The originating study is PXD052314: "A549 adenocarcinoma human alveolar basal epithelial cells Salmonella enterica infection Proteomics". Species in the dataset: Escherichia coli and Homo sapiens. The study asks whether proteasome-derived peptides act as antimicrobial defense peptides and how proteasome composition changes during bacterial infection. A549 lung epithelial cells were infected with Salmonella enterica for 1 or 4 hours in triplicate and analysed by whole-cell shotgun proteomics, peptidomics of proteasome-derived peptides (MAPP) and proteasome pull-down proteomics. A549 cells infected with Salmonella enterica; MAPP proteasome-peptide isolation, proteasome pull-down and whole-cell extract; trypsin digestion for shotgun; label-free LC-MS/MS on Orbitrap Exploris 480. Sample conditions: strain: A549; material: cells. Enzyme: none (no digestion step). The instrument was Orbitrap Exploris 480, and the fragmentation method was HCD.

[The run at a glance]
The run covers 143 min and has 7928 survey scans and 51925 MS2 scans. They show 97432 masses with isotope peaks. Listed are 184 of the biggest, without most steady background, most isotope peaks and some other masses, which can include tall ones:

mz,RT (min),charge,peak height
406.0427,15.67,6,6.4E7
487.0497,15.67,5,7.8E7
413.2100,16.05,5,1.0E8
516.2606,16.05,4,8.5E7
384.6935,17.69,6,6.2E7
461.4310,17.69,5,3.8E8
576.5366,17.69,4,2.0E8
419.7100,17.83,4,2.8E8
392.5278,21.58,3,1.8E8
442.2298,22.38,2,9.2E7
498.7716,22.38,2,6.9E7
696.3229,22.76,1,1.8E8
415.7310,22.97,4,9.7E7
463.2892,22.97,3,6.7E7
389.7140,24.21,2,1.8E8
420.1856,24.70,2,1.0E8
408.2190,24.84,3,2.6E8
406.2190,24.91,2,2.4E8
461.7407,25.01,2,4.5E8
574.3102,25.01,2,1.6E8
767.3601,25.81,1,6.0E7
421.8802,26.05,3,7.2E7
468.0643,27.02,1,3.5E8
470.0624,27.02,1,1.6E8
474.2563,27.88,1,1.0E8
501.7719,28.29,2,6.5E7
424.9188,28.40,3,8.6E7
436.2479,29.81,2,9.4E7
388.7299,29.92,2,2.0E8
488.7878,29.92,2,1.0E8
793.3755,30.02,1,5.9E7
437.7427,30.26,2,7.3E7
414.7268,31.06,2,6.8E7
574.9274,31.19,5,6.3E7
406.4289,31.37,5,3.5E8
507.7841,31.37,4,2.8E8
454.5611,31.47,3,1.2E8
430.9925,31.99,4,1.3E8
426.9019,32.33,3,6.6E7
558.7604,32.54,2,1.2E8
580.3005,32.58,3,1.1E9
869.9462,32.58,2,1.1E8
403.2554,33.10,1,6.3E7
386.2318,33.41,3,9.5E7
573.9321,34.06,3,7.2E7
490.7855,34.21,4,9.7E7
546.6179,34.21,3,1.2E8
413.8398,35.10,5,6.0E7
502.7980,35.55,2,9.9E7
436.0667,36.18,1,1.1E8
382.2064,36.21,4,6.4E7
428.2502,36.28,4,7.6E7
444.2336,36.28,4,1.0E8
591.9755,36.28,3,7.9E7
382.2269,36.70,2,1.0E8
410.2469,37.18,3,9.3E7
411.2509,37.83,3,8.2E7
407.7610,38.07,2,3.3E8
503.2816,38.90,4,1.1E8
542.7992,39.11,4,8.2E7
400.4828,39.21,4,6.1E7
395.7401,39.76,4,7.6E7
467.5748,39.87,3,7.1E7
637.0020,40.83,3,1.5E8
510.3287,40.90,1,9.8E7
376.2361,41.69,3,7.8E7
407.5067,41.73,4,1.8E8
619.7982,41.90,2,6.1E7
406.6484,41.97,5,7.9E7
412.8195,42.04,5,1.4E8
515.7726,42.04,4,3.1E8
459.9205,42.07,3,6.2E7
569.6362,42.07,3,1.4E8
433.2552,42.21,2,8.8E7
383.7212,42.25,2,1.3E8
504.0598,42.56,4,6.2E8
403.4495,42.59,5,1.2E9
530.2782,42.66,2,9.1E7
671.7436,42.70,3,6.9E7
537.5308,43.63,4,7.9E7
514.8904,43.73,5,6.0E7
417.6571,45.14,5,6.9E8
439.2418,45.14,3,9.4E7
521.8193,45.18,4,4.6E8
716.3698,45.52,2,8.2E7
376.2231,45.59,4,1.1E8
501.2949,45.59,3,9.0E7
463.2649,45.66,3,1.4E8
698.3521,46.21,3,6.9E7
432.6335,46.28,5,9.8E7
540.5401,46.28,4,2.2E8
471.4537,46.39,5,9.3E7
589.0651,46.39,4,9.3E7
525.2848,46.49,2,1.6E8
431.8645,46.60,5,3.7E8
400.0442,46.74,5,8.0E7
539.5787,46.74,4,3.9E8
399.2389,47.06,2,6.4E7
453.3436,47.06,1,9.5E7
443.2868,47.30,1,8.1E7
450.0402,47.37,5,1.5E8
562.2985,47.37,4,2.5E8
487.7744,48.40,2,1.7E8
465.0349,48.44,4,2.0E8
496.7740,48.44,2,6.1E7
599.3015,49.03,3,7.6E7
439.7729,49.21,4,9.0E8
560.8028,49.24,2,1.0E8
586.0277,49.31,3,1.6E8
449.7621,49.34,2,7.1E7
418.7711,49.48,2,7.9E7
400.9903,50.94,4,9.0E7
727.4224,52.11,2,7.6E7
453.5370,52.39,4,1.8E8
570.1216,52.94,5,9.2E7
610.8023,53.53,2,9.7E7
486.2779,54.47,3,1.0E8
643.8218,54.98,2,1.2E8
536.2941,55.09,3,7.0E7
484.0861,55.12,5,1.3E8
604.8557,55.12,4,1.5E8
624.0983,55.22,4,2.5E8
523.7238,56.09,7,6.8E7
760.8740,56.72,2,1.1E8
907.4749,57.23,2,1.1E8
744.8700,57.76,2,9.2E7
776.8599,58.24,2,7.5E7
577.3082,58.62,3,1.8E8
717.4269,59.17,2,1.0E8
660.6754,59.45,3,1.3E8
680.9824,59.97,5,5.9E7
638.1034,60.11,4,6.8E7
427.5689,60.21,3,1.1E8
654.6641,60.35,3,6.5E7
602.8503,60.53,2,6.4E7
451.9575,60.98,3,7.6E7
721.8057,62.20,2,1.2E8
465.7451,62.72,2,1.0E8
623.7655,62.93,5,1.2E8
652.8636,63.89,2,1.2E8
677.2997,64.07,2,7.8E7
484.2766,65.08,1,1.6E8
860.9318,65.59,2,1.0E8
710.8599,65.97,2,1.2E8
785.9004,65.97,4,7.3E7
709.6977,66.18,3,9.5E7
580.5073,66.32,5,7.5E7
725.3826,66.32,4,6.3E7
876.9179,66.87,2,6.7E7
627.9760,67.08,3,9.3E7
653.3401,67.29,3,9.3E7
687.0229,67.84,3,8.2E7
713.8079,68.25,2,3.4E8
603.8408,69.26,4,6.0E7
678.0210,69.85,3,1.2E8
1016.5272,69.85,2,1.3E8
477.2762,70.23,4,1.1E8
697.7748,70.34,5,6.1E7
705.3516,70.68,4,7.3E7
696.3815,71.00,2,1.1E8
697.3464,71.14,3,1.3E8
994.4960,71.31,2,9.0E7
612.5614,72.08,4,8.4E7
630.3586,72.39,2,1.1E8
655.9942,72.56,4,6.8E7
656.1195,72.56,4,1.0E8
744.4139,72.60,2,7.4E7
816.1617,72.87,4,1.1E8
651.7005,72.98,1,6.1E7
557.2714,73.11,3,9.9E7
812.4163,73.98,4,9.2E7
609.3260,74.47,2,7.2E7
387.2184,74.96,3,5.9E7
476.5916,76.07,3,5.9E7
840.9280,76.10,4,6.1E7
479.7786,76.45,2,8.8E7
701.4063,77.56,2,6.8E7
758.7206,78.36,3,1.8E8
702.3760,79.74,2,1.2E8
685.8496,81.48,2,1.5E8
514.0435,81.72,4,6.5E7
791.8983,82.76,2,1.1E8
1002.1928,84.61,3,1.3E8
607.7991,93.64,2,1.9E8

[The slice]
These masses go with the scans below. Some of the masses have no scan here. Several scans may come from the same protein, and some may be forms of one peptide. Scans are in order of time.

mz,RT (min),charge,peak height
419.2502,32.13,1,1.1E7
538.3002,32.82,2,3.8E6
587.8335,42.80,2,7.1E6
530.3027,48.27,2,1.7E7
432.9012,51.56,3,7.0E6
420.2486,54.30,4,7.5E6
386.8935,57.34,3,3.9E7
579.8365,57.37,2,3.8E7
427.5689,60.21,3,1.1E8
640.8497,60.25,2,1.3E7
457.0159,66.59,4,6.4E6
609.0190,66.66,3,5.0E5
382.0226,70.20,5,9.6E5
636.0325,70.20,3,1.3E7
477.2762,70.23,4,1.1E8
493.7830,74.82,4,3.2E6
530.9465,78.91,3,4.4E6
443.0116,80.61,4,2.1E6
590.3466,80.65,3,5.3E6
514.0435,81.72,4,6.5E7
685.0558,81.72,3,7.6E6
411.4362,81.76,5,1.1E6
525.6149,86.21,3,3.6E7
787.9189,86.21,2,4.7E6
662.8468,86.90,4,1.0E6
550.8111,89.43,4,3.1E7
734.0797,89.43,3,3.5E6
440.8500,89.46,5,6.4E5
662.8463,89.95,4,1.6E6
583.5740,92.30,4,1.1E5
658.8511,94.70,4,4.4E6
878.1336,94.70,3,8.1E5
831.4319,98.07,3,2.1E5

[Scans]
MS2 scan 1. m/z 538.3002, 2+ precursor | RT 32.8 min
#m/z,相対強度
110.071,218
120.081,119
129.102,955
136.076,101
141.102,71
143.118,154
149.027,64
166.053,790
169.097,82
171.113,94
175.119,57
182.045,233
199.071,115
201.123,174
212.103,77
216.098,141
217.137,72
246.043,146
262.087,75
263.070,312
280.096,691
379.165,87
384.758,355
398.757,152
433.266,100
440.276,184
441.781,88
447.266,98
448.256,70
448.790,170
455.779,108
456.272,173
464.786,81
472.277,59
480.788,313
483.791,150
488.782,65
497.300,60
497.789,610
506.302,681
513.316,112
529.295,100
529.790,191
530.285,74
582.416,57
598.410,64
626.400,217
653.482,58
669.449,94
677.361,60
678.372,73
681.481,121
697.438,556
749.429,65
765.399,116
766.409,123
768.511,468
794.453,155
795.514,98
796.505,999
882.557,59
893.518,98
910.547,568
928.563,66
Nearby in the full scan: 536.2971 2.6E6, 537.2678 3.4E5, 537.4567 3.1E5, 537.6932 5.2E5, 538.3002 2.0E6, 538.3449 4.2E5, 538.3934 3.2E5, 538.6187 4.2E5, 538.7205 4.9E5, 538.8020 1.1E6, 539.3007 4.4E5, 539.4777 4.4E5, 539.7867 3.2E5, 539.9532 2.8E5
Candidates: {"DLRKLAVNM[+15.9949]": 0.99}
Protein: Tubulin beta chain (TUBB, P07437) (or a close relative)
Ions assigned: [(143.118, "internal AV-28"), (166.053, "y1"), (171.113, "internal AV"), (201.123, "a2"), (216.098, "y2-64"), (262.087, "y2-18"), (263.070, "y2-17"), (280.096, "y2"), (379.165, "y3"), (398.757, "b7^2+"), (447.266, "b8-17^2+"), (448.790, "y8-64^2+"), (455.779, "b8^2+"), (472.277, "y8-17^2+"), (480.788, "y8^2+"), (506.302, "parent-64^2+"), (513.316, "b4"), (529.295, "parent-18^2+"), (529.790, "parent-17^2+"), (626.400, "b5"), (697.438, "b6"), (768.511, "a7"), (796.505, "b7"), (882.557, "a8"), (893.518, "b8-17"), (910.547, "b8")]

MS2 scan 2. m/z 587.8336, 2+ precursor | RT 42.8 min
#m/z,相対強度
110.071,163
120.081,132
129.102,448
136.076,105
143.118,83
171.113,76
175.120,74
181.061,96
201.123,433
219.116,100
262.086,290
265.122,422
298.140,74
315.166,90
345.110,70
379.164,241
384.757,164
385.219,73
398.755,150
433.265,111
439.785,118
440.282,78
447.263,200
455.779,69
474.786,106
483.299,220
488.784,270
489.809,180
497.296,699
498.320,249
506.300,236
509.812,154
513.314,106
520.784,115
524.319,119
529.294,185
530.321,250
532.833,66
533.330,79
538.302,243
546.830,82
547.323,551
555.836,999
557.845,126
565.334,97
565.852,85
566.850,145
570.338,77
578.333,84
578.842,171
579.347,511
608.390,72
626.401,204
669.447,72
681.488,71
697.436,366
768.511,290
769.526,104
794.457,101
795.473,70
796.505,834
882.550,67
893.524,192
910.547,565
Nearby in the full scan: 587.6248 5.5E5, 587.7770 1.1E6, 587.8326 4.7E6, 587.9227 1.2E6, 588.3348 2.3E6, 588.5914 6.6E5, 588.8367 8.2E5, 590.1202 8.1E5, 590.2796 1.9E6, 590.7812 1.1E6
Relative to scan 1, this peptide measures about 99.07 Da heavier. The peaks in common include scan 1's b4, b5, b6, b7, b7^2+, b8 and b8^2+. Moved by the same mass, divided by the ion's charge: that scan's y1 to 265.122 (y2 here), y2 to 379.164 (y3 here), y8^2+ to 530.321 (y9^2+ here).
Candidates: {"DLRKLAVNM[+15.9949]V": 0.99}
Protein: Tubulin beta chain (TUBB, P07437) (or a close relative)
Ions assigned: [(201.123, "a2"), (265.122, "y2"), (315.166, "y3-64"), (379.164, "y3"), (385.219, "b3"), (398.755, "b7^2+"), (447.263, "b8-17^2+"), (455.779, "b8^2+"), (498.320, "y9-64^2+"), (513.314, "b4"), (520.784, "b9-17^2+"), (529.294, "b9^2+"), (530.321, "y9^2+"), (555.836, "parent-64^2+"), (608.390, "b5-18"), (626.401, "b5"), (697.436, "b6"), (768.511, "a7"), (796.505, "b7"), (882.550, "a8"), (893.524, "b8-17"), (910.547, "b8")]

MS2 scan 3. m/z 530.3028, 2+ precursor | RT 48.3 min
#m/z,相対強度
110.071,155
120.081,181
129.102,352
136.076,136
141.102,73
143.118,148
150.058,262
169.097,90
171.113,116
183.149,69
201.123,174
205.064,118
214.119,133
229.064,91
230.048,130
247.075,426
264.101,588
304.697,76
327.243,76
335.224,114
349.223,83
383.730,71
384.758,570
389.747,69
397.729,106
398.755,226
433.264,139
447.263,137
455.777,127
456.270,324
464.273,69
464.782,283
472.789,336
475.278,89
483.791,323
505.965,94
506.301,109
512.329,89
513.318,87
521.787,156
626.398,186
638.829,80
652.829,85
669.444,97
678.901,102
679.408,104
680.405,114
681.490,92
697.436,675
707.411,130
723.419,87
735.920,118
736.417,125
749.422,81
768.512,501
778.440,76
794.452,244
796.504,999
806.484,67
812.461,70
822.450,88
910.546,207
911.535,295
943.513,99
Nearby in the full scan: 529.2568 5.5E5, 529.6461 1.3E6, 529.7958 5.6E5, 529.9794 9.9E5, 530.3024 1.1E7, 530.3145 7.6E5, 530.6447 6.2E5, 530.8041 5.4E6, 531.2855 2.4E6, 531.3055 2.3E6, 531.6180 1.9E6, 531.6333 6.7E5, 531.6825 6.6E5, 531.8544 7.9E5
Compared with scan 1, this peptide measures about 15.99 Da lighter. Recurring here: that scan's b4, b5, b6, b7, b7^2+, b8 and b8^2+. Moved by the same mass, divided by the ion's charge: that scan's y1 to 150.058, y2 to 264.101, y8^2+ to 472.789.
Candidates: {"DLRKLAVNM": 0.99}
Protein: Tubulin beta chain (TUBB, P07437) (or a close relative)
Ions assigned: [(143.118, "internal AV-28"), (150.058, "y1"), (171.113, "internal AV"), (201.123, "a2"), (214.119, "internal VN"), (247.075, "y2-17"), (264.101, "y2"), (304.697, "b5-18^2+"), (349.223, "b6^2+"), (389.747, "b7-18^2+"), (398.755, "b7^2+"), (447.263, "b8-17^2+"), (455.777, "b8^2+"), (464.273, "y8-17^2+"), (472.789, "y8^2+"), (513.318, "b4"), (521.787, "parent-17^2+"), (626.398, "b5"), (669.444, "a6"), (680.405, "b6-17"), (697.436, "b6"), (768.512, "a7"), (796.504, "b7"), (910.546, "b8")]

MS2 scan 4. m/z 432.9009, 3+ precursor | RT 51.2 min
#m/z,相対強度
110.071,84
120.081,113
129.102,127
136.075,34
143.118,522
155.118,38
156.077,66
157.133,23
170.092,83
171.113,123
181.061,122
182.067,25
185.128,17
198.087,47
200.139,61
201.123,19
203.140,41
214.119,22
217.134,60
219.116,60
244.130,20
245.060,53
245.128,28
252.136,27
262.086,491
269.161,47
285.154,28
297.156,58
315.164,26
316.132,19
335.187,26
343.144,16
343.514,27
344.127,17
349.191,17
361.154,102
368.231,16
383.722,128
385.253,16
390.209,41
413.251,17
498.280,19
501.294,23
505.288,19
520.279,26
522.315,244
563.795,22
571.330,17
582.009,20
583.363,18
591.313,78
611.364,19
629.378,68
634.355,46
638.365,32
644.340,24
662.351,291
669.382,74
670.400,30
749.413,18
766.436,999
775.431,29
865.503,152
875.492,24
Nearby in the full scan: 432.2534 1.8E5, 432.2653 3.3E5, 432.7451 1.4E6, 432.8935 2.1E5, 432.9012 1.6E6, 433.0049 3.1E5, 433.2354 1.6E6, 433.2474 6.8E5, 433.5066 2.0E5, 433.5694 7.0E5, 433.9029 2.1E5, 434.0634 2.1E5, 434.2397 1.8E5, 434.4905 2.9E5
Candidates: {"AVNM[+15.9949]VPFPRLH": 0.99}
Protein: Tubulin beta chain (TUBB, P07437) (or a close relative)
Ions assigned: [(110.071, "H immonium"), (120.081, "F immonium"), (143.118, "a2"), (156.077, "y1"), (171.113, "b2"), (214.119, "internal VN"), (217.134, "internal PF-28"), (245.128, "internal PF"), (262.086, "internal NM[+15.9949]"), (269.161, "y2"), (285.154, "b3"), (361.154, "internal VNM[+15.9949]"), (383.722, "y6^2+"), (498.280, "internal PFPR"), (505.288, "y4-17"), (522.315, "y4"), (563.795, "y9^2+"), (611.364, "internal PFPRL"), (669.382, "y5"), (749.413, "y6-17"), (766.436, "y6"), (865.503, "y7")]

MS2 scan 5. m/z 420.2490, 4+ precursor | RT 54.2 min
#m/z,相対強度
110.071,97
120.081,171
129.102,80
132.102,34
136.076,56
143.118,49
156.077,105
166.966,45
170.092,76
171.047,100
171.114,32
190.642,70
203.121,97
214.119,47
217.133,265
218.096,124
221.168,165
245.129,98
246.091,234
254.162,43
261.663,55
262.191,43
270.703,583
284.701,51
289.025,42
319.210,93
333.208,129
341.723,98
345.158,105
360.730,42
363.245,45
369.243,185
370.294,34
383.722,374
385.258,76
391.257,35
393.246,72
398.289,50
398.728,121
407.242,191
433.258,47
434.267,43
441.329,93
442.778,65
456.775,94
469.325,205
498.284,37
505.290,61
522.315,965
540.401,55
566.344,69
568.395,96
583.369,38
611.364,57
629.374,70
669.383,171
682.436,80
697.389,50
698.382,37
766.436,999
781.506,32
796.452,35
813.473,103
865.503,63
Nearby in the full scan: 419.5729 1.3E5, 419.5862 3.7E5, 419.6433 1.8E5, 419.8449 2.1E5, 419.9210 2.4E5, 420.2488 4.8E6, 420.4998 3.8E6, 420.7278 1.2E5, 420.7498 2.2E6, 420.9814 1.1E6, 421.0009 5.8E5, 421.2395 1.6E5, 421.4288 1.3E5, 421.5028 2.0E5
Compared with scan 4, this peptide measures about 381.29 Da heavier. The peaks in common include that scan's y1, y4, y5, y6, y6^2+ and y7.
Candidates: {"RKLAVNMVPFPRLH": 0.99}
Protein: Tubulin beta chain (TUBB, P07437) (or a close relative)
Ions assigned: [(110.071, "H immonium"), (120.081, "F immonium"), (143.118, "internal AV-28"), (156.077, "y1"), (171.114, "internal AV"), (190.642, "b3-18^2+"), (214.119, "internal VN"), (217.133, "internal PF-28"), (218.096, "internal NM-28"), (245.129, "internal PF"), (246.091, "internal NM"), (254.162, "internal PR"), (261.663, "y4^2+"), (284.701, "b5^2+"), (333.208, "b6-17^2+"), (341.723, "b6^2+"), (345.158, "internal VNM"), (370.294, "a3"), (383.722, "y6^2+"), (398.289, "b3"), (398.728, "b7-17^2+"), (407.242, "b7^2+"), (433.258, "y7^2+"), (441.329, "a4"), (456.775, "b8^2+"), (469.325, "b4"), (498.284, "internal PFPR"), (505.290, "y4-17"), (522.315, "y4"), (540.401, "a5"), (568.395, "b5"), (611.364, "internal PFPRL"), (669.383, "y5"), (682.436, "b6"), (697.389, "y12^2+"), (766.436, "y6"), (796.452, "b7-17"), (813.473, "b7"), (865.503, "y7")]

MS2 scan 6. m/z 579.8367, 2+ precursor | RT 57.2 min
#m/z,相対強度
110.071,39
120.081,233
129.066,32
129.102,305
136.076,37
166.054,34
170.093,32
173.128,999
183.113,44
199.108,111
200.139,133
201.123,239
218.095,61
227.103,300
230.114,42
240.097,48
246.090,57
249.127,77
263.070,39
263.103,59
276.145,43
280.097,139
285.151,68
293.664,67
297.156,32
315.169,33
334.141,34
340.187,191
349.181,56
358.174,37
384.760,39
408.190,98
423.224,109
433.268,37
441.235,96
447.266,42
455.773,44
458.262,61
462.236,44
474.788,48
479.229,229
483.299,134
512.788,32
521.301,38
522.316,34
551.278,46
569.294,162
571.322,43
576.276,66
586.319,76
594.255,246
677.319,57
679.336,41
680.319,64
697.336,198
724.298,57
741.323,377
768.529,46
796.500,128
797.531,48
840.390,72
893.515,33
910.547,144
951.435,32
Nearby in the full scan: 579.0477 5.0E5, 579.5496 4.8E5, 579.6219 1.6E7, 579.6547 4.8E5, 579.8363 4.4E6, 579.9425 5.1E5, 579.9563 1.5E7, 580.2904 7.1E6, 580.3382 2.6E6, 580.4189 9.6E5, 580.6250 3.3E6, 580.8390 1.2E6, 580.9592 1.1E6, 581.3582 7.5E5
Compared with scan 2, the neutral mass is about 15.99 Da lighter. Recurring here: scan 2's b7, b8 and b8^2+. Shifted by that mass, divided by the ion's charge: that scan's b9^2+ to 521.301, y2 to 249.127, y9^2+ to 522.316.
Candidates: {"DLRKLAVNMV": 0.90}
Protein: Tubulin beta chain (TUBB, P07437) (or a close relative)
Ions assigned: [(201.123, "a2"), (249.127, "y2"), (447.266, "b8-17^2+"), (455.773, "b8^2+"), (462.236, "y4"), (512.788, "b9-17^2+"), (521.301, "b9^2+"), (522.316, "y9^2+"), (571.322, "parent-17^2+"), (796.500, "b7"), (893.515, "b8-17"), (910.547, "b8")]

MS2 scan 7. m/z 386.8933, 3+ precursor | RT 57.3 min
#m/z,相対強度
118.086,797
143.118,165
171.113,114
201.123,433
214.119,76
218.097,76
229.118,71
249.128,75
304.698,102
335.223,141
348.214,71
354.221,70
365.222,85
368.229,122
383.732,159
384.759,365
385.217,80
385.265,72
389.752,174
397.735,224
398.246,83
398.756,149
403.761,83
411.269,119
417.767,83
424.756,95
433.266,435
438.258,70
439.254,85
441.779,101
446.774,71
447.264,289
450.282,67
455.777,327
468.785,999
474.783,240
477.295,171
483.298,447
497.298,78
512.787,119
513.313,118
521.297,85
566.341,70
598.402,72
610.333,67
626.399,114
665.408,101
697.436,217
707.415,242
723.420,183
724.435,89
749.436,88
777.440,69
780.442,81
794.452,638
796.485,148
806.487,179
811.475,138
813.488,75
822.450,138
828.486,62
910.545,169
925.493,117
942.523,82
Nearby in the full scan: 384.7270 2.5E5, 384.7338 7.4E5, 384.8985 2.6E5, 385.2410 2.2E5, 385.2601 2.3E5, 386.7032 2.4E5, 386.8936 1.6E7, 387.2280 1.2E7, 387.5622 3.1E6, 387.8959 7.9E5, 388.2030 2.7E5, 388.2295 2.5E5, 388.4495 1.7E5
Same neutral mass as scan 6, at another charge and at about the same time. Recurring here: that scan's b8, b8^2+, b9^2+ and y2.
Candidates: {"DLRKLAVNMV": 0.99}
Protein: Tubulin beta chain (TUBB, P07437) (or a close relative)
Ions assigned: [(118.086, "y1"), (201.123, "a2"), (229.118, "b2"), (249.128, "y2"), (304.698, "b5-18^2+"), (385.217, "b3"), (389.752, "b7-18^2+"), (398.756, "b7^2+"), (446.774, "b8-18^2+"), (447.264, "b8-17^2+"), (455.777, "b8^2+"), (512.787, "b9-17^2+"), (513.313, "b4"), (521.297, "b9^2+"), (598.402, "a5"), (626.399, "b5"), (697.436, "b6"), (910.545, "b8")]

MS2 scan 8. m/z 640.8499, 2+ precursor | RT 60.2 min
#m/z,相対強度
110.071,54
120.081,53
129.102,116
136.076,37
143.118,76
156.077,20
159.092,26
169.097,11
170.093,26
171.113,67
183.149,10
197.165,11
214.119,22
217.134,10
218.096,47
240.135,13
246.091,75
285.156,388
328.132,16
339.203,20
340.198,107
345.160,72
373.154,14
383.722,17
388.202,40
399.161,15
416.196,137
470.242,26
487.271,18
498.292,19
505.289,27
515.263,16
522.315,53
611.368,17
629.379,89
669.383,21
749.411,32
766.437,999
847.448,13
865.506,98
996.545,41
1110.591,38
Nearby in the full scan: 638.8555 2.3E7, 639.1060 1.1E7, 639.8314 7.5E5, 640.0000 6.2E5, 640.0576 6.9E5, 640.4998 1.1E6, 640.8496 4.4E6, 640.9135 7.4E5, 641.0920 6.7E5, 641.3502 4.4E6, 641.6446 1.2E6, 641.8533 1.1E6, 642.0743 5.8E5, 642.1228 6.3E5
Against scan 4, the neutral mass is about 16.00 Da lighter. Recurring here: that scan's b2, b3, y1, y4, y5, y6, y6^2+ and y7.
Candidates: {"AVNMVPFPRLH": 0.99}
Protein: Tubulin beta chain (TUBB, P07437) (or a close relative)
Ions assigned: [(110.071, "H immonium"), (120.081, "F immonium"), (143.118, "a2"), (156.077, "y1"), (171.113, "b2"), (214.119, "internal VN"), (218.096, "internal NM-28"), (246.091, "internal NM"), (285.156, "b3"), (345.160, "internal VNM"), (383.722, "y6^2+"), (388.202, "a4"), (416.196, "b4"), (487.271, "a5"), (505.289, "y4-17"), (515.263, "b5"), (522.315, "y4"), (611.368, "internal PFPRL"), (669.383, "y5"), (749.411, "y6-17"), (766.437, "y6"), (865.506, "y7"), (996.545, "y8"), (1110.591, "y9")]

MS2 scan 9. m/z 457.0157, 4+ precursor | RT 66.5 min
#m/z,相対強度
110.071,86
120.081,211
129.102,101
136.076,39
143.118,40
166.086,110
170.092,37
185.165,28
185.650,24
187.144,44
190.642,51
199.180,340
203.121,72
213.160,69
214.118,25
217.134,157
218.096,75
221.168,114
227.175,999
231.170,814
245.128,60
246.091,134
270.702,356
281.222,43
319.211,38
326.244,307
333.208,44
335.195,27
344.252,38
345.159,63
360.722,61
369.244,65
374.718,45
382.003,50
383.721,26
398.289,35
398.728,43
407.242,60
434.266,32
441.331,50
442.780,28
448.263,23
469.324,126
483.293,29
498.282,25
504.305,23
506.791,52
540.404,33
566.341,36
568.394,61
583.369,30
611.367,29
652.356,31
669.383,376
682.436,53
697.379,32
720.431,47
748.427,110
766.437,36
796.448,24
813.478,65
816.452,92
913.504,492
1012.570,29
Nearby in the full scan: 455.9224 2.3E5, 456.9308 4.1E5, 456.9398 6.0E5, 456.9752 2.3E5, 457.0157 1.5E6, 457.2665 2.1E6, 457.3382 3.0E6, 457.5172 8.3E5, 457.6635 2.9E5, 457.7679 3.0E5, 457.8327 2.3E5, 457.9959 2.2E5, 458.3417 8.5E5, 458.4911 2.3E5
Compared with scan 5, the neutral mass is about 147.07 Da heavier. The peaks in common include scan 5's b3, b4, b5, b6, b7 and b7^2+. Moved by the same mass, divided by the ion's charge: that scan's y4 to 669.383 (y5 here), y4^2+ to 335.195 (y5^2+ here), y5 to 816.452 (y6 here), y6 to 913.504 (y7 here), y7 to 1012.570 (y8 here).
Candidates: {"RKLAVNMVPFPRLHF": 0.99}
Protein: Tubulin beta chain (TUBB, P07437) (or a close relative)
Ions assigned: [(110.071, "H immonium"), (120.081, "F immonium"), (166.086, "y1"), (190.642, "b3-18^2+"), (333.208, "b6-17^2+"), (335.195, "y5^2+"), (345.159, "internal VNM"), (398.289, "b3"), (398.728, "b7-17^2+"), (407.242, "b7^2+"), (441.331, "a4"), (448.263, "b8-17^2+"), (469.324, "b4"), (498.282, "internal PFPR"), (504.305, "internal PRLH"), (506.791, "y8^2+"), (568.394, "b5"), (611.367, "internal PFPRL"), (652.356, "y5-17"), (669.383, "y5"), (682.436, "b6"), (748.427, "internal PFPRLH"), (796.448, "b7-17"), (813.478, "b7"), (816.452, "y6"), (913.504, "y7"), (1012.570, "y8")]

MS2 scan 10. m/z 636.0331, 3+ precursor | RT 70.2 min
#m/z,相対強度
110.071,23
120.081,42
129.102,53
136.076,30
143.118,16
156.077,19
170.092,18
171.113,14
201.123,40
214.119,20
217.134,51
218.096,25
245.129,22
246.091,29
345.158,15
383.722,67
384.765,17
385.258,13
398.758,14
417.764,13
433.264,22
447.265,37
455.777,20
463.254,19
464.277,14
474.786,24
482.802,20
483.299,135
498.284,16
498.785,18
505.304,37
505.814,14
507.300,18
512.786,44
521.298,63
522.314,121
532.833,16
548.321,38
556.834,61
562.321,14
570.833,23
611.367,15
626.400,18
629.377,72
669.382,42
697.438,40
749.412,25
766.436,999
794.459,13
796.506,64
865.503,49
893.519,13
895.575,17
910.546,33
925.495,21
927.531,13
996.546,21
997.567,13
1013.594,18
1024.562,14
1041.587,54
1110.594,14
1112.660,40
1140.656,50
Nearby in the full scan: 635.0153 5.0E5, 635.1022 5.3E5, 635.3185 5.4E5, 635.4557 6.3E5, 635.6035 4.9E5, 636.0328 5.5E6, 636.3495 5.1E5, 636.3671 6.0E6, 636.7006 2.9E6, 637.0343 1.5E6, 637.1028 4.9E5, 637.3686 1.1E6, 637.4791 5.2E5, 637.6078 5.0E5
Compared with scan 5, the neutral mass is about 228.11 Da heavier. The peaks in common include that scan's y1, y4, y5, y6, y6^2+ and y7. Moved by the same mass, divided by the ion's charge: that scan's b3 to 626.400 (b5 here), b4 to 697.438 (b6 here), b5 to 796.506 (b7 here), b5^2+ to 398.758 (b7^2+ here), b6 to 910.546 (b8 here).
Candidates: {"DLRKLAVNMVPFPRLH": 0.99}
Protein: Tubulin beta chain (TUBB, P07437) (or a close relative)
Ions assigned: [(110.071, "H immonium"), (120.081, "F immonium"), (143.118, "internal AV-28"), (156.077, "y1"), (171.113, "internal AV"), (201.123, "a2"), (214.119, "internal VN"), (217.134, "internal PF-28"), (218.096, "internal NM-28"), (245.129, "internal PF"), (246.091, "internal NM"), (345.158, "internal VNM"), (383.722, "y6^2+"), (398.758, "b7^2+"), (447.265, "b8-17^2+"), (455.777, "b8^2+"), (498.284, "internal PFPR"), (512.786, "b9-17^2+"), (521.298, "b9^2+"), (522.314, "y4"), (562.321, "b10-17^2+"), (570.833, "b10^2+"), (611.367, "internal PFPRL"), (626.400, "b5"), (669.382, "y5"), (697.438, "b6"), (749.412, "y6-17"), (766.436, "y6"), (796.506, "b7"), (865.503, "y7"), (893.519, "b8-17"), (910.546, "b8"), (996.546, "y8"), (1013.594, "a9"), (1024.562, "b9-17"), (1041.587, "b9"), (1110.594, "y9"), (1112.660, "a10"), (1140.656, "b10")]

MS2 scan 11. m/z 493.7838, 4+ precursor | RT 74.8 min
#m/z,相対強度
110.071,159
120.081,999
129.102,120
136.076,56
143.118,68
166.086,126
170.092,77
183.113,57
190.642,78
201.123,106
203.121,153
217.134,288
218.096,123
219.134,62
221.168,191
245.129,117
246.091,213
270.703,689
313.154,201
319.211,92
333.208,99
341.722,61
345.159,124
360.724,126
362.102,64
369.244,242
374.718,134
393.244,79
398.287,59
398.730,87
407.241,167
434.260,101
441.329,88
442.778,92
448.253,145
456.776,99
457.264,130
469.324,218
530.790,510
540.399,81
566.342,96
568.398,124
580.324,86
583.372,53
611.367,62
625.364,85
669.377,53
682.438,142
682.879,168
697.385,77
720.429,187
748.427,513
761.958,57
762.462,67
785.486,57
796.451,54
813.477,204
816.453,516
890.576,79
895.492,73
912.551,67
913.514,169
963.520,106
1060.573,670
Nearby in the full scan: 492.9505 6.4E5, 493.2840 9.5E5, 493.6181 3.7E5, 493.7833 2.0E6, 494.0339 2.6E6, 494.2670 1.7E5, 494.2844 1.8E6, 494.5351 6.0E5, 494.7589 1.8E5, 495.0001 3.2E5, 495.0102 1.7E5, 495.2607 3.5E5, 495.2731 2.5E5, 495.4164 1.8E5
Compared with scan 9, this peptide measures about 147.07 Da heavier. Shared peaks include scan 9's b3, b4, b5, b6, b7, b7^2+ and y1. Shifted by that mass, divided by the ion's charge: scan 9's y5 to 816.453 (y6 here), y6 to 963.520 (y7 here), y7 to 1060.573 (y8 here), y8^2+ to 580.324 (y9^2+ here).
Candidates: {"RKLAVNMVPFPRLHFF": 0.99}
Protein: Tubulin beta chain (TUBB, P07437) (or a close relative)
Ions assigned: [(110.071, "H immonium"), (120.081, "F immonium"), (166.086, "y1"), (190.642, "b3-18^2+"), (217.134, "internal PF-28"), (218.096, "internal NM-28"), (245.129, "internal PF"), (246.091, "internal NM"), (313.154, "y2"), (333.208, "b6-17^2+"), (341.722, "b6^2+"), (345.159, "internal VNM"), (398.287, "b3"), (398.730, "b7-17^2+"), (407.241, "b7^2+"), (441.329, "a4"), (456.776, "b8^2+"), (469.324, "b4"), (530.790, "y8^2+"), (540.399, "a5"), (568.398, "b5"), (580.324, "y9^2+"), (611.367, "internal PFPRL"), (682.438, "b6"), (748.427, "internal PFPRLH"), (761.958, "b13^2+"), (762.462, "b13^2+ isotope"), (785.486, "a7"), (796.451, "b7-17"), (813.477, "b7"), (816.453, "y6"), (912.551, "b8"), (963.520, "y7"), (1060.573, "y8")]

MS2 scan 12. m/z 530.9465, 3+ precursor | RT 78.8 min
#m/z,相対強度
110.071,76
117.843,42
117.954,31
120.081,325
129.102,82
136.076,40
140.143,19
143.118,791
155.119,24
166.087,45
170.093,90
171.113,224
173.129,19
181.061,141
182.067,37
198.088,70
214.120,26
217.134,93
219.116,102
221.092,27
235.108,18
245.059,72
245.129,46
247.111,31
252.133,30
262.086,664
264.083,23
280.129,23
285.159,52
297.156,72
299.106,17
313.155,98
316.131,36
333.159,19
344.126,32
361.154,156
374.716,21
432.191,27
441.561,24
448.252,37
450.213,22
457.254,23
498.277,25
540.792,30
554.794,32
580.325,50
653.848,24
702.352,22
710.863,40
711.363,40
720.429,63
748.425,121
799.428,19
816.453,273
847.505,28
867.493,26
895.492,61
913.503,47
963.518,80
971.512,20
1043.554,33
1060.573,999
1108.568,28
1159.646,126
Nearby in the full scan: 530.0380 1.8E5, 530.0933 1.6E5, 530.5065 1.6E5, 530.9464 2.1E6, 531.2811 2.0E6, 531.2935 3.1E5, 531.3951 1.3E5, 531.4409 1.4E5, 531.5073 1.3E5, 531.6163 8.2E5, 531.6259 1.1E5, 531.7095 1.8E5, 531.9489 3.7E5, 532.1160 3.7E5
Relative to scan 4, this peptide measures about 294.14 Da heavier. Recurring here: scan 4's b2 and b3. Moved by the same mass: scan 4's y1 to 450.213 (y3 here), y4 to 816.453 (y6 here), y5 to 963.518 (y7 here), y6 to 1060.573 (y8 here), y7 to 1159.646 (y9 here).
Candidates: {"AVNM[+15.9949]VPFPRLHFF": 0.99}
Protein: Tubulin beta chain (TUBB, P07437) (or a close relative)
Ions assigned: [(110.071, "H immonium"), (120.081, "F immonium"), (143.118, "a2"), (166.087, "y1"), (171.113, "b2"), (214.120, "internal VN"), (217.134, "internal PF-28"), (219.116, "internal M[+15.9949]V-28"), (245.129, "internal PF"), (247.111, "internal M[+15.9949]V"), (262.086, "internal NM[+15.9949]"), (285.159, "b3"), (313.155, "y2"), (361.154, "internal VNM[+15.9949]"), (432.191, "b4"), (450.213, "y3"), (580.325, "y9^2+"), (653.848, "y10^2+"), (702.352, "y11-17^2+"), (710.863, "y11^2+"), (711.363, "y11^2+ isotope"), (748.425, "internal PFPRLH"), (799.428, "y6-17"), (816.453, "y6"), (963.518, "y7"), (1043.554, "y8-17"), (1060.573, "y8"), (1159.646, "y9")]

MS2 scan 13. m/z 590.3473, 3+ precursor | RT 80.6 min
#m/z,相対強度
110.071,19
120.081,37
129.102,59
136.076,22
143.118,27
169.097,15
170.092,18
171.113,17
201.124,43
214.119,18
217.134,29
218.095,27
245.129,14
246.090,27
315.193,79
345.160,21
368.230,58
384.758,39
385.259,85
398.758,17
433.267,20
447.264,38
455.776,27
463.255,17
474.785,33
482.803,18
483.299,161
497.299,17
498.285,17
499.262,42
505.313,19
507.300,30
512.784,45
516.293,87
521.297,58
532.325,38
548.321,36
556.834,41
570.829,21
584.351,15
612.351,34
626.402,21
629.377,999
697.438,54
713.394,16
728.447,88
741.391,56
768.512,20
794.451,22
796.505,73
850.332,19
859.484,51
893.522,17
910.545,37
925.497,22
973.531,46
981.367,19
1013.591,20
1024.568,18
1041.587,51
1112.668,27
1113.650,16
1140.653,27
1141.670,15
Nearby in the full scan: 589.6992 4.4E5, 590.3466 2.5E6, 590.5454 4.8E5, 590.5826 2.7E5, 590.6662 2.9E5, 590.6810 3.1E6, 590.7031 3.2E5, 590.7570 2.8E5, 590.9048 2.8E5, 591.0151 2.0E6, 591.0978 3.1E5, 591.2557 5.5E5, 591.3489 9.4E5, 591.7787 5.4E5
Relative to scan 10, the neutral mass is about 137.06 Da lighter. Shared peaks include scan 10's b7, b7^2+, b8, b8^2+, b9, b9^2+, b10 and b10^2+. Shifted by that mass, divided by the ion's charge: scan 10's y4 to 385.259 (y3 here), y5 to 532.325 (y4 here), y6 to 629.377 (y5 here), y6^2+ to 315.193 (y5^2+ here), y7 to 728.447 (y6 here).
Candidates: {"DLRKLAVNMVPFPRL": 0.99}
Protein: Tubulin beta chain (TUBB, P07437) (or a close relative)
Ions assigned: [(120.081, "F immonium"), (143.118, "internal AV-28"), (171.113, "internal AV"), (201.124, "a2"), (214.119, "internal VN"), (217.134, "internal PF-28"), (218.095, "internal NM-28"), (245.129, "internal PF"), (246.090, "internal NM"), (315.193, "y5^2+"), (345.160, "internal VNM"), (368.230, "y3-17"), (385.259, "y3"), (398.758, "b7^2+"), (447.264, "b8-17^2+"), (455.776, "b8^2+"), (498.285, "internal PFPR"), (512.784, "b9-17^2+"), (521.297, "b9^2+"), (532.325, "y4"), (570.829, "b10^2+"), (584.351, "parent-18^3+"), (612.351, "y5-17"), (626.402, "b5"), (629.377, "y5"), (697.438, "b6"), (728.447, "y6"), (768.512, "a7"), (796.505, "b7"), (859.484, "y7"), (893.522, "b8-17"), (910.545, "b8"), (973.531, "y8"), (1013.591, "a9"), (1024.568, "b9-17"), (1041.587, "b9"), (1112.668, "a10"), (1140.653, "b10")]

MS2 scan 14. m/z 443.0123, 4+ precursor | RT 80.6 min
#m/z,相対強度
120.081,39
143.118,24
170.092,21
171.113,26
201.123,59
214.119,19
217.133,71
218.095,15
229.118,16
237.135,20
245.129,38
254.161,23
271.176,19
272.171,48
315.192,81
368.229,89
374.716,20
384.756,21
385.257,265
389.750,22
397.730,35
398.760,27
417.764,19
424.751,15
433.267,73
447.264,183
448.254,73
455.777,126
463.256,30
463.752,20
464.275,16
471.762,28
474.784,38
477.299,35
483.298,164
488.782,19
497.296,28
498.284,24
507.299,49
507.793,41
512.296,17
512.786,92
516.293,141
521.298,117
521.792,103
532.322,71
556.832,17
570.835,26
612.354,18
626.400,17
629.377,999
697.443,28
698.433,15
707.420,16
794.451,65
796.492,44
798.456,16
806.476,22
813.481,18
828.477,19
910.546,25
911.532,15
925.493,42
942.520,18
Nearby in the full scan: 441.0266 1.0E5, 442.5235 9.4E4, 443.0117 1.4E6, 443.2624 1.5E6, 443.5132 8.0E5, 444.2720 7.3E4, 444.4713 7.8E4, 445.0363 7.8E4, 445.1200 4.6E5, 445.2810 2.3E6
The same neutral mass as scan 13, in a different charge state and at about the same time. The peaks in common include that scan's b8, b8^2+, b9^2+, b10^2+, y3, y4, y5 and y5^2+.
Candidates: {"DLRKLAVNMVPFPRL": 0.99}
Protein: Tubulin beta chain (TUBB, P07437) (or a close relative)
Ions assigned: [(120.081, "F immonium"), (143.118, "internal AV-28"), (171.113, "internal AV"), (201.123, "a2"), (214.119, "internal VN"), (217.133, "internal PF-28"), (229.118, "b2"), (245.129, "internal PF"), (254.161, "internal PR"), (271.176, "y2-17"), (315.192, "y5^2+"), (368.229, "y3-17"), (385.257, "y3"), (389.750, "b7-18^2+"), (398.760, "b7^2+"), (447.264, "b8-17^2+"), (455.777, "b8^2+"), (498.284, "internal PFPR"), (512.296, "b9-18^2+"), (512.786, "b9-17^2+"), (521.298, "b9^2+"), (532.322, "y4"), (570.835, "b10^2+"), (612.354, "y5-17"), (626.400, "b5"), (629.377, "y5"), (697.443, "b6"), (910.546, "b8")]

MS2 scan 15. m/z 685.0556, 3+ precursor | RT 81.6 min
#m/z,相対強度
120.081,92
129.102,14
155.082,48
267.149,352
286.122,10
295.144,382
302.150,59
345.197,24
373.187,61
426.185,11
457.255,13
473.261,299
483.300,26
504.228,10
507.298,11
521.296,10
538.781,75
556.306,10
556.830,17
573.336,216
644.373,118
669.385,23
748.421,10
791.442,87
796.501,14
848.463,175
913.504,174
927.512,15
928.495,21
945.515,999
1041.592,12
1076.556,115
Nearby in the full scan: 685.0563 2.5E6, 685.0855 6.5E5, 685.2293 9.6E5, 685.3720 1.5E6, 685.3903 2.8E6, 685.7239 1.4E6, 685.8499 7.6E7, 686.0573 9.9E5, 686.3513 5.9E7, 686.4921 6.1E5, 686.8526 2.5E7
Against scan 10, the neutral mass is about 147.07 Da heavier. The peaks in common include that scan's b7, b9 and b9^2+. Shifted by that mass, divided by the ion's charge: that scan's y4 to 669.385 (y5 here), y6 to 913.504 (y7 here), y6^2+ to 457.255 (y7^2+ here).
Candidates: {"DLRKLAVNMVPFPRLHF": 0.90}
Protein: Tubulin beta chain (TUBB, P07437) (or a close relative)
Ions assigned: [(120.081, "F immonium"), (457.255, "y7^2+"), (521.296, "b9^2+"), (669.385, "y5"), (796.501, "b7"), (913.504, "y7"), (1041.592, "b9")]
Looks chimeric with: FFMPGFAPLTSR, 2+, precursor 685.85. Ions: b2 295.144, b3 426.185, y5 573.336, y6 644.373, y7 791.442, y8 848.463, y9 945.515, y10 1076.556

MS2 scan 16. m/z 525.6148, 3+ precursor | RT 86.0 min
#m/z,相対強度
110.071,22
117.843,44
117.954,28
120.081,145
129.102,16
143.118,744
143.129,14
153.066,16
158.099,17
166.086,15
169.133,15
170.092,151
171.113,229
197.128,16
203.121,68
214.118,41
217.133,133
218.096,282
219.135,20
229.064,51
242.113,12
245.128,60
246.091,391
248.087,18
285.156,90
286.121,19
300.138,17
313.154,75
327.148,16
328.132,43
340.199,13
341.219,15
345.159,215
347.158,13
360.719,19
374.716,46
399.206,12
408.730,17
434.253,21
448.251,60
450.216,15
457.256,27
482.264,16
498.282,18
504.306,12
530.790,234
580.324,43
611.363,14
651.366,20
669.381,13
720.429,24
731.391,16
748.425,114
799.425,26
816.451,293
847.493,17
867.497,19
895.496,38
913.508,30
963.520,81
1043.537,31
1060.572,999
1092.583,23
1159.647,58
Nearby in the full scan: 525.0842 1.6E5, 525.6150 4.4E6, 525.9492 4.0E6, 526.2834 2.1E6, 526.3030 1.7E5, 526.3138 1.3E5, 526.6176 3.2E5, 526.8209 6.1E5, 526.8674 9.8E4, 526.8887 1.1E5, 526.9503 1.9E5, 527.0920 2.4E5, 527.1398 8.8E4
Compared with scan 12, this peptide measures about 16.00 Da lighter. Recurring here: that scan's y1, y2, y3, y6, y7, y8, y9 and y9^2+.
Candidates: {"AVNMVPFPRLHFF": 0.99}
Protein: Tubulin beta chain (TUBB, P07437) (or a close relative)
Ions assigned: [(110.071, "H immonium"), (120.081, "F immonium"), (143.118, "a2"), (166.086, "y1"), (169.133, "internal VP-28"), (171.113, "b2"), (197.128, "internal VP"), (214.118, "internal VN"), (217.133, "internal PF-28"), (218.096, "internal NM-28"), (245.128, "internal PF"), (246.091, "internal NM"), (285.156, "b3"), (313.154, "y2"), (345.159, "internal VNM"), (408.730, "y6^2+"), (450.216, "y3"), (482.264, "y7^2+"), (498.282, "internal PFPR"), (504.306, "internal PRLH"), (530.790, "y8^2+"), (580.324, "y9^2+"), (611.363, "internal PFPRL"), (748.425, "internal PFPRLH"), (799.425, "y6-17"), (816.451, "y6"), (963.520, "y7"), (1043.537, "y8-17"), (1060.572, "y8"), (1159.647, "y9")]

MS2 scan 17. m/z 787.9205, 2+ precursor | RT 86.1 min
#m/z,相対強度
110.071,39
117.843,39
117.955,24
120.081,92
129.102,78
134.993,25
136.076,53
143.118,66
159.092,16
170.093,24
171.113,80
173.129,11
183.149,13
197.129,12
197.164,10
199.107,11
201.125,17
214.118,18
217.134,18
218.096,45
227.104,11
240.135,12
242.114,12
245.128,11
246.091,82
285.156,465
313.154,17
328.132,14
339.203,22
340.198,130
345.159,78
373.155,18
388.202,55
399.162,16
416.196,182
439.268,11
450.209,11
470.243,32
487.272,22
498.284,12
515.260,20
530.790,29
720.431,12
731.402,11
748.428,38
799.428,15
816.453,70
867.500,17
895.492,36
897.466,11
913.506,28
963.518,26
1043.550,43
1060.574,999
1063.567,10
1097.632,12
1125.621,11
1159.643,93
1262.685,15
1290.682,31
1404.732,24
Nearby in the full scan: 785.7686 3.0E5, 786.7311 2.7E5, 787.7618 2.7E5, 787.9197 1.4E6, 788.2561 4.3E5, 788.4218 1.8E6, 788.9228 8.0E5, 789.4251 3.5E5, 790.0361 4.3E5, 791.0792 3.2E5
The same neutral mass as scan 16, in a different charge state and at about the same time. Shared peaks include scan 16's b2, b3, y2, y6, y7, y8, y8^2+ and y9.
Candidates: {"AVNMVPFPRLHFF": 0.99}
Protein: Tubulin beta chain (TUBB, P07437) (or a close relative)
Ions assigned: [(110.071, "H immonium"), (120.081, "F immonium"), (143.118, "a2"), (171.113, "b2"), (197.129, "internal VP"), (214.118, "internal VN"), (217.134, "internal PF-28"), (218.096, "internal NM-28"), (245.128, "internal PF"), (246.091, "internal NM"), (285.156, "b3"), (313.154, "y2"), (345.159, "internal VNM"), (388.202, "a4"), (416.196, "b4"), (487.272, "a5"), (498.284, "internal PFPR"), (515.260, "b5"), (530.790, "y8^2+"), (748.428, "internal PFPRLH"), (799.428, "y6-17"), (816.453, "y6"), (963.518, "y7"), (1043.550, "y8-17"), (1060.574, "y8"), (1097.632, "a10"), (1125.621, "b10"), (1159.643, "y9"), (1262.685, "b11"), (1290.682, "y10"), (1404.732, "y11")]

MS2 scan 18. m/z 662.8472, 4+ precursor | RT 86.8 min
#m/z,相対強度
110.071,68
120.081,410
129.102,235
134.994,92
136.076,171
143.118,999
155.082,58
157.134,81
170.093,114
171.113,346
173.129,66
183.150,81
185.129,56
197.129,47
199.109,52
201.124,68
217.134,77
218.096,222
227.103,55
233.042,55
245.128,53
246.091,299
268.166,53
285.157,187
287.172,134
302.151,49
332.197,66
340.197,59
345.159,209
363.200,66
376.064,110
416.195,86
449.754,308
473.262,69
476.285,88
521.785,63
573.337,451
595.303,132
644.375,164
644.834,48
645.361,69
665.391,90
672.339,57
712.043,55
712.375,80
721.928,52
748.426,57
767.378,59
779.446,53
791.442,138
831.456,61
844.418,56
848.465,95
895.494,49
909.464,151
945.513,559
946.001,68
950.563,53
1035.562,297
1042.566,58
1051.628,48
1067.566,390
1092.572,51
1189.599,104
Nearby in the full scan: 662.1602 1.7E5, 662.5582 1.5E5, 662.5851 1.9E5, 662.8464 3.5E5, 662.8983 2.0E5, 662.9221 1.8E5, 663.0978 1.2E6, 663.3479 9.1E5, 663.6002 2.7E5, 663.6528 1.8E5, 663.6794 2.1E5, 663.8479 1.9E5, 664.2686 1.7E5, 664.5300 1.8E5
Relative to scan 17, the neutral mass is about 1073.53 Da heavier. Shared peaks include scan 17's b2, b3 and b4. Shifted by that mass, divided by the ion's charge: that scan's y8^2+ to 1067.566 (y18^2+ here).
Candidates: {"AVNMVPFPRLHFFM[+15.9949]PGFAPLTSR": 0.98}
Protein: Tubulin beta chain (TUBB, P07437) (or a close relative)
Ions assigned: [(110.071, "H immonium"), (120.081, "F immonium"), (143.118, "a2"), (155.082, "internal PG"), (171.113, "b2"), (197.129, "internal VP"), (218.096, "internal NM-28"), (245.128, "y2-17"), (246.091, "internal NM"), (285.157, "b3"), (287.172, "y5^2+"), (302.151, "internal PGF"), (345.159, "internal VNM"), (363.200, "y3"), (416.195, "b4"), (473.262, "y9^2+"), (476.285, "y4"), (573.337, "y5"), (644.375, "y6"), (712.043, "y18^3+"), (712.375, "y18^3+ isotope"), (748.426, "internal PFPRLH"), (791.442, "y7"), (848.465, "y8"), (945.513, "y9"), (1035.562, "y18-64^2+"), (1067.566, "y18^2+")]

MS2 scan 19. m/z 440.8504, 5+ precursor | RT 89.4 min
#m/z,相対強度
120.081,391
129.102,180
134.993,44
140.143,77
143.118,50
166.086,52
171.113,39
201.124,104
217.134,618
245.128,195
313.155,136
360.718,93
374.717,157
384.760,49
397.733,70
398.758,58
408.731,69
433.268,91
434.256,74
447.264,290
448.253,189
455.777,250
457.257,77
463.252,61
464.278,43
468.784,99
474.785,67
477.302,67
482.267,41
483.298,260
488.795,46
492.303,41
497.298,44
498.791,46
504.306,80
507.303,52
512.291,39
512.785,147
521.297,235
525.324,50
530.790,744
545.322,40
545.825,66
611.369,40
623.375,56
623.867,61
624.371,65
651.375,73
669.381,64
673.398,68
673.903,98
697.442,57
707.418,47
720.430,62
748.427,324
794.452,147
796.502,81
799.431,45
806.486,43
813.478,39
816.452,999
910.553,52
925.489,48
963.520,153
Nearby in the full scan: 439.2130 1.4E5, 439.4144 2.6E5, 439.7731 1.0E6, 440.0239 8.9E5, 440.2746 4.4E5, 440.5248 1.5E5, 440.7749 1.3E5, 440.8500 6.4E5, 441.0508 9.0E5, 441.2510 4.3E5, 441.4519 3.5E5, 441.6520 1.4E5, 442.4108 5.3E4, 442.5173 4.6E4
Against scan 15, this peptide measures about 147.07 Da heavier. Shared peaks include scan 15's b7 and b9^2+. Moved by the same mass, divided by the ion's charge: scan 15's y5 to 816.452 (y6 here), y7^2+ to 530.790 (y8^2+ here).
Candidates: {"DLRKLAVNMVPFPRLHFF": 0.99}
Protein: Tubulin beta chain (TUBB, P07437) (or a close relative)
Ions assigned: [(120.081, "F immonium"), (143.118, "internal AV-28"), (166.086, "y1"), (171.113, "internal AV"), (201.124, "a2"), (217.134, "internal PF-28"), (245.128, "internal PF"), (313.155, "y2"), (398.758, "b7^2+"), (408.731, "y6^2+"), (447.264, "b8-17^2+"), (455.777, "b8^2+"), (482.267, "y7^2+"), (504.306, "internal PRLH"), (512.291, "b9-18^2+"), (512.785, "b9-17^2+"), (521.297, "b9^2+"), (530.790, "y8^2+"), (611.369, "internal PFPRL"), (651.375, "internal PRLHF"), (697.442, "b6"), (748.427, "internal PFPRLH"), (796.502, "b7"), (799.431, "y6-17"), (816.452, "y6"), (910.553, "b8"), (963.520, "y7")]

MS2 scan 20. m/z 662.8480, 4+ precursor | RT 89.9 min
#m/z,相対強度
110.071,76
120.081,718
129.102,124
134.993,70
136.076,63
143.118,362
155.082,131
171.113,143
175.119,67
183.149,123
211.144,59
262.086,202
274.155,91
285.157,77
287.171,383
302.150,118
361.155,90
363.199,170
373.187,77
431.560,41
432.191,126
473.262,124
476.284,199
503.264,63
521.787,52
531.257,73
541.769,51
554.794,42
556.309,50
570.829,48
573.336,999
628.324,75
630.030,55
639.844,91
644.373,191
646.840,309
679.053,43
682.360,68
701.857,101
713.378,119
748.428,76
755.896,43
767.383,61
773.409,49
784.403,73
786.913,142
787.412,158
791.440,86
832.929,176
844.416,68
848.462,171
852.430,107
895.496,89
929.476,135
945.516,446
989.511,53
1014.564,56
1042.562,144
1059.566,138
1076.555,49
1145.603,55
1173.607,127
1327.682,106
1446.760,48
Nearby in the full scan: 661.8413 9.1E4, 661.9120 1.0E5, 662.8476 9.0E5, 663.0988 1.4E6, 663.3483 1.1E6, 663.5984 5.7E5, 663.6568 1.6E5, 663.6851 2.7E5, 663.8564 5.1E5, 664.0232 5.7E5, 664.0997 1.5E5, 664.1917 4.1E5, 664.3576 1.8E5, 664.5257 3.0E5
The same precursor as scan 18, but 3 min later. A modification may sit on another residue here, which would move the fragments between the two sites. The peaks in common include scan 18's y4, y5, y5^2+, y6, y7, y8, y9 and y9^2+.
Candidates: {"AVNM[+15.9949]VPFPRLHFFMPGFAPLTSR": 0.99}
Protein: Tubulin beta chain (TUBB, P07437) (or a close relative)
Ions assigned: [(110.071, "H immonium"), (120.081, "F immonium"), (143.118, "a2"), (155.082, "internal PG"), (171.113, "b2"), (175.119, "y1"), (183.149, "internal PL-28"), (211.144, "internal PL"), (262.086, "internal NM[+15.9949]"), (285.157, "b3"), (287.171, "y5^2+"), (302.150, "internal PGF"), (361.155, "internal VNM[+15.9949]"), (363.199, "y3"), (373.187, "internal PGFA"), (432.191, "b4"), (473.262, "y9^2+"), (476.284, "y4"), (503.264, "a5"), (531.257, "b5"), (556.309, "y5-17"), (573.336, "y5"), (639.844, "b11^2+"), (644.373, "y6"), (713.378, "b12^2+"), (748.428, "internal PFPRLH"), (786.913, "b13^2+"), (787.412, "b13^2+ isotope"), (791.440, "y7"), (848.462, "y8"), (852.430, "b14^2+"), (929.476, "b16^2+"), (945.516, "y9"), (1059.566, "y18^2+"), (1076.555, "y10"), (1173.607, "y20-18^2+")]

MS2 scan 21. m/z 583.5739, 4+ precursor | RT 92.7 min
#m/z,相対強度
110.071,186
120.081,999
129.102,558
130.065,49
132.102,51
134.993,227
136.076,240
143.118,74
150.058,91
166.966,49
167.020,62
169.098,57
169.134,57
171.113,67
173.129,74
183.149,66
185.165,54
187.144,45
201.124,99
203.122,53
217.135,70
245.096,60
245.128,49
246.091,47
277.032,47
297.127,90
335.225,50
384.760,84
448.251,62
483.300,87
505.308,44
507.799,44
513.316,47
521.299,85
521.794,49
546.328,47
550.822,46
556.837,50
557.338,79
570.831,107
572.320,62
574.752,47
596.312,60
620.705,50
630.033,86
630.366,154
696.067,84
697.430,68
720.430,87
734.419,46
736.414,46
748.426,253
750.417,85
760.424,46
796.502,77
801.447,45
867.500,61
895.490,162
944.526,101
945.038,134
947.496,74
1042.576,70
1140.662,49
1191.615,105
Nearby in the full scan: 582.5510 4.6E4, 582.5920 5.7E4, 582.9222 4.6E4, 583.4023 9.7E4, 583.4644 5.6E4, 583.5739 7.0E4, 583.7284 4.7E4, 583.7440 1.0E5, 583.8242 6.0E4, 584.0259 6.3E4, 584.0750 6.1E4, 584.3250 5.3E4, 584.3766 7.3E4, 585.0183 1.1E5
Against scan 19, this peptide measures about 131.05 Da heavier. Shared peaks include scan 19's b6, b7 and b9^2+. Moved by the same mass, divided by the ion's charge: that scan's y6 to 947.496 (y7 here), y8^2+ to 596.312 (y9^2+ here).
Candidates: {"DLRKLAVNMVPFPRLHFFM": 0.99}
Protein: Tubulin beta chain (TUBB, P07437) (or a close relative)
Ions assigned: [(110.071, "H immonium"), (120.081, "F immonium"), (150.058, "y1"), (201.124, "a2"), (297.127, "y2"), (513.316, "b4"), (521.299, "b9^2+"), (570.831, "b10^2+"), (596.312, "y9^2+"), (630.033, "b16^3+"), (630.366, "b16^3+ isotope"), (697.430, "b6"), (748.426, "internal PFPRLH"), (796.502, "b7"), (867.500, "b15-17^2+"), (944.526, "b16^2+"), (947.496, "y7"), (1140.662, "b10"), (1191.615, "y9")]

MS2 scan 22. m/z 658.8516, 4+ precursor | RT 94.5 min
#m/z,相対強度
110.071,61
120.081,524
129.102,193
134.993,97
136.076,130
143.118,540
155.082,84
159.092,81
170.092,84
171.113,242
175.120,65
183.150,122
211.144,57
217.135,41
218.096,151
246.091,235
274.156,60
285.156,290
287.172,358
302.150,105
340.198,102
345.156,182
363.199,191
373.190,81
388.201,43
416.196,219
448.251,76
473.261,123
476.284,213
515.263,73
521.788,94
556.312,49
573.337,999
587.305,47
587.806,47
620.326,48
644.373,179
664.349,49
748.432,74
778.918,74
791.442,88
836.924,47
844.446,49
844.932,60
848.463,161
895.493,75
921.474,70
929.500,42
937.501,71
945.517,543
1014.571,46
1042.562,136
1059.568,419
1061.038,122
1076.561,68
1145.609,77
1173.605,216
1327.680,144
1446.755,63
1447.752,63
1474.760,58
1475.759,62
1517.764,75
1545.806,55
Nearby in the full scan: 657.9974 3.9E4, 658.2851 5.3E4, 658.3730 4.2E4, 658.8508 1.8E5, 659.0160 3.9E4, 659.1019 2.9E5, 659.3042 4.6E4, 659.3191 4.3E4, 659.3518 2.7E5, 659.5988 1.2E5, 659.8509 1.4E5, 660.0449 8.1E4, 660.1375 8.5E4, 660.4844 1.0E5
Against scan 18, this peptide measures about 15.98 Da lighter. Recurring here: that scan's y4, y5, y5^2+, y6, y7, y8, y9 and y9^2+. Shifted by that mass, divided by the ion's charge: scan 18's y18^2+ to 1059.568.
Candidates: {"AVNMVPFPRLHFFMPGFAPLTSR": 0.90}
Protein: Tubulin beta chain (TUBB, P07437) (or a close relative)
Ions assigned: [(110.071, "H immonium"), (120.081, "F immonium"), (143.118, "a2"), (155.082, "internal PG"), (171.113, "b2"), (175.120, "y1"), (183.150, "internal PL-28"), (211.144, "internal PL"), (218.096, "internal NM-28"), (246.091, "internal NM"), (285.156, "b3"), (287.172, "y5^2+"), (302.150, "internal PGF"), (363.199, "y3"), (373.190, "internal PGFA"), (388.201, "a4"), (416.196, "b4"), (473.261, "y9^2+"), (476.284, "y4"), (515.263, "b5"), (556.312, "y5-17"), (573.337, "y5"), (644.373, "y6"), (748.432, "internal PFPRLH"), (778.918, "b13^2+"), (791.442, "y7"), (848.463, "y8"), (921.474, "b16^2+"), (937.501, "y16^2+"), (945.517, "y9"), (1059.568, "y18^2+"), (1076.561, "y10")]

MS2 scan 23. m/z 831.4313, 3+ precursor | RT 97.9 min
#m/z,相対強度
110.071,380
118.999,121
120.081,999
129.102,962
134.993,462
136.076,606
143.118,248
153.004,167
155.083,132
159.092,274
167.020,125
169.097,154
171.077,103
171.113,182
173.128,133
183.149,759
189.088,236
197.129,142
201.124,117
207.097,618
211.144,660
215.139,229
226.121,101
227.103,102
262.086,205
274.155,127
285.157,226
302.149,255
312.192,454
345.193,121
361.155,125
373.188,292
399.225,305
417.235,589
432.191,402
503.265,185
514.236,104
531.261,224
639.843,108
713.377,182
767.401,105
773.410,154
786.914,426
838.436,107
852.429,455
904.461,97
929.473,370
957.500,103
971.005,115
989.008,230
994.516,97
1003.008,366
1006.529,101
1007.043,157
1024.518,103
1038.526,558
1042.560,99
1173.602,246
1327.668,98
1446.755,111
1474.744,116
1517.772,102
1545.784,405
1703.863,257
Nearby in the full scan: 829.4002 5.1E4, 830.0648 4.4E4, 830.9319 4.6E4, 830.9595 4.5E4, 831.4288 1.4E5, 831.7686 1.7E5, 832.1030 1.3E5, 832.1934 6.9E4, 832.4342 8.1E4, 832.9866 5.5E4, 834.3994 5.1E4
Against scan 20, the neutral mass is about 156.09 Da lighter. Recurring here: scan 20's b3, b4, b5, b11^2+, b12^2+, b13^2+, b14^2+ and b16^2+. Moved by the same mass: scan 20's y5 to 417.235 (y4 here).
Candidates: {"AVNM[+15.9949]VPFPRLHFFMPGFAPLTS": 0.90}
Protein: Tubulin beta chain (TUBB, P07437) (or a close relative)
Ions assigned: [(110.071, "H immonium"), (120.081, "F immonium"), (143.118, "a2"), (155.083, "internal PG"), (169.097, "internal AP"), (171.113, "b2"), (183.149, "internal PL-28"), (189.088, "y2-18"), (197.129, "internal VP"), (207.097, "y2"), (211.144, "internal PL"), (215.139, "internal LT"), (262.086, "internal NM[+15.9949]"), (285.157, "b3"), (302.149, "internal PGF"), (312.192, "internal PLT"), (361.155, "internal VNM[+15.9949]"), (373.188, "internal PGFA"), (399.225, "y4-18"), (417.235, "y4"), (432.191, "b4"), (503.265, "a5"), (514.236, "b5-17"), (531.261, "b5"), (639.843, "b11^2+"), (713.377, "b12^2+"), (786.914, "b13^2+"), (852.429, "b14^2+"), (929.473, "b16^2+"), (1003.008, "b17^2+"), (1038.526, "b18^2+"), (1703.863, "b14")]

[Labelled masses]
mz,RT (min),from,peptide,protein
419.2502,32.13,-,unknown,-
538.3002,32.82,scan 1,DLRKLAVNM[+15.9949],TUBB (or a close relative)
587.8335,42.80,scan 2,DLRKLAVNM[+15.9949]V,TUBB (or a close relative)
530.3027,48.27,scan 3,DLRKLAVNM,TUBB (or a close relative)
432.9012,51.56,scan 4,AVNM[+15.9949]VPFPRLH,TUBB (or a close relative)
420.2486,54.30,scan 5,RKLAVNMVPFPRLH,TUBB (or a close relative)
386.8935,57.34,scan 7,DLRKLAVNMV,TUBB (or a close relative)
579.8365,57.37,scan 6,DLRKLAVNMV,TUBB (or a close relative)
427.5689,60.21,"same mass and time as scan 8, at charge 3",AVNMVPFPRLH,TUBB (or a close relative)
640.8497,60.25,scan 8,AVNMVPFPRLH,TUBB (or a close relative)
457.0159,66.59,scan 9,RKLAVNMVPFPRLHF,TUBB (or a close relative)
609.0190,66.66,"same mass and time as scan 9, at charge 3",RKLAVNMVPFPRLHF,TUBB (or a close relative)
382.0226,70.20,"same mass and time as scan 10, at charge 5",DLRKLAVNMVPFPRLH,TUBB (or a close relative)
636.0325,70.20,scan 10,DLRKLAVNMVPFPRLH,TUBB (or a close relative)
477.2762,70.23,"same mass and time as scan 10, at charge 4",DLRKLAVNMVPFPRLH,TUBB (or a close relative)
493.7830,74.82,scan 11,RKLAVNMVPFPRLHFF,TUBB (or a close relative)
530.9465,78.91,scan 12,AVNM[+15.9949]VPFPRLHFF,TUBB (or a close relative)
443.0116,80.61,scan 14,DLRKLAVNMVPFPRL,TUBB (or a close relative)
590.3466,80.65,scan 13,DLRKLAVNMVPFPRL,TUBB (or a close relative)
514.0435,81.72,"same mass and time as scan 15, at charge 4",DLRKLAVNMVPFPRLHF,TUBB (or a close relative)
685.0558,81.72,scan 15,DLRKLAVNMVPFPRLHF,TUBB (or a close relative)
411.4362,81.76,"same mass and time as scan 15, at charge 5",DLRKLAVNMVPFPRLHF,TUBB (or a close relative)
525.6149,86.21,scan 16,AVNMVPFPRLHFF,TUBB (or a close relative)
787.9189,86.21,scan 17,AVNMVPFPRLHFF,TUBB (or a close relative)
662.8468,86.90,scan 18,AVNMVPFPRLHFFM[+15.9949]PGFAPLTSR,TUBB (or a close relative)
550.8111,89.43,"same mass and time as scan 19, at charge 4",DLRKLAVNMVPFPRLHFF,TUBB (or a close relative)
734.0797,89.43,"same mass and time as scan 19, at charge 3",DLRKLAVNMVPFPRLHFF,TUBB (or a close relative)
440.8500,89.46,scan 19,DLRKLAVNMVPFPRLHFF,TUBB (or a close relative)
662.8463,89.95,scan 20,AVNM[+15.9949]VPFPRLHFFMPGFAPLTSR,TUBB (or a close relative)
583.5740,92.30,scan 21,DLRKLAVNMVPFPRLHFFM,TUBB (or a close relative)
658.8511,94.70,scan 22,AVNMVPFPRLHFFMPGFAPLTSR,TUBB (or a close relative)
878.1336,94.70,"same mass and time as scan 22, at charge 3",AVNMVPFPRLHFFMPGFAPLTSR,TUBB (or a close relative)
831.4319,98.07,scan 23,AVNM[+15.9949]VPFPRLHFFMPGFAPLTS,TUBB (or a close relative)

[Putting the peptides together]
- Scans 1, 2, 3, 4, 5, 6, 7, 8, 9, 10, 11, 12, 13, 14, 15, 16, 17, 18, 19, 20, 21, 22 and 23: 14 peptides of Tubulin beta chain (TUBB, P07437). These scans cover residues 249-276 of its 444 residues. Each could also come from a close relative.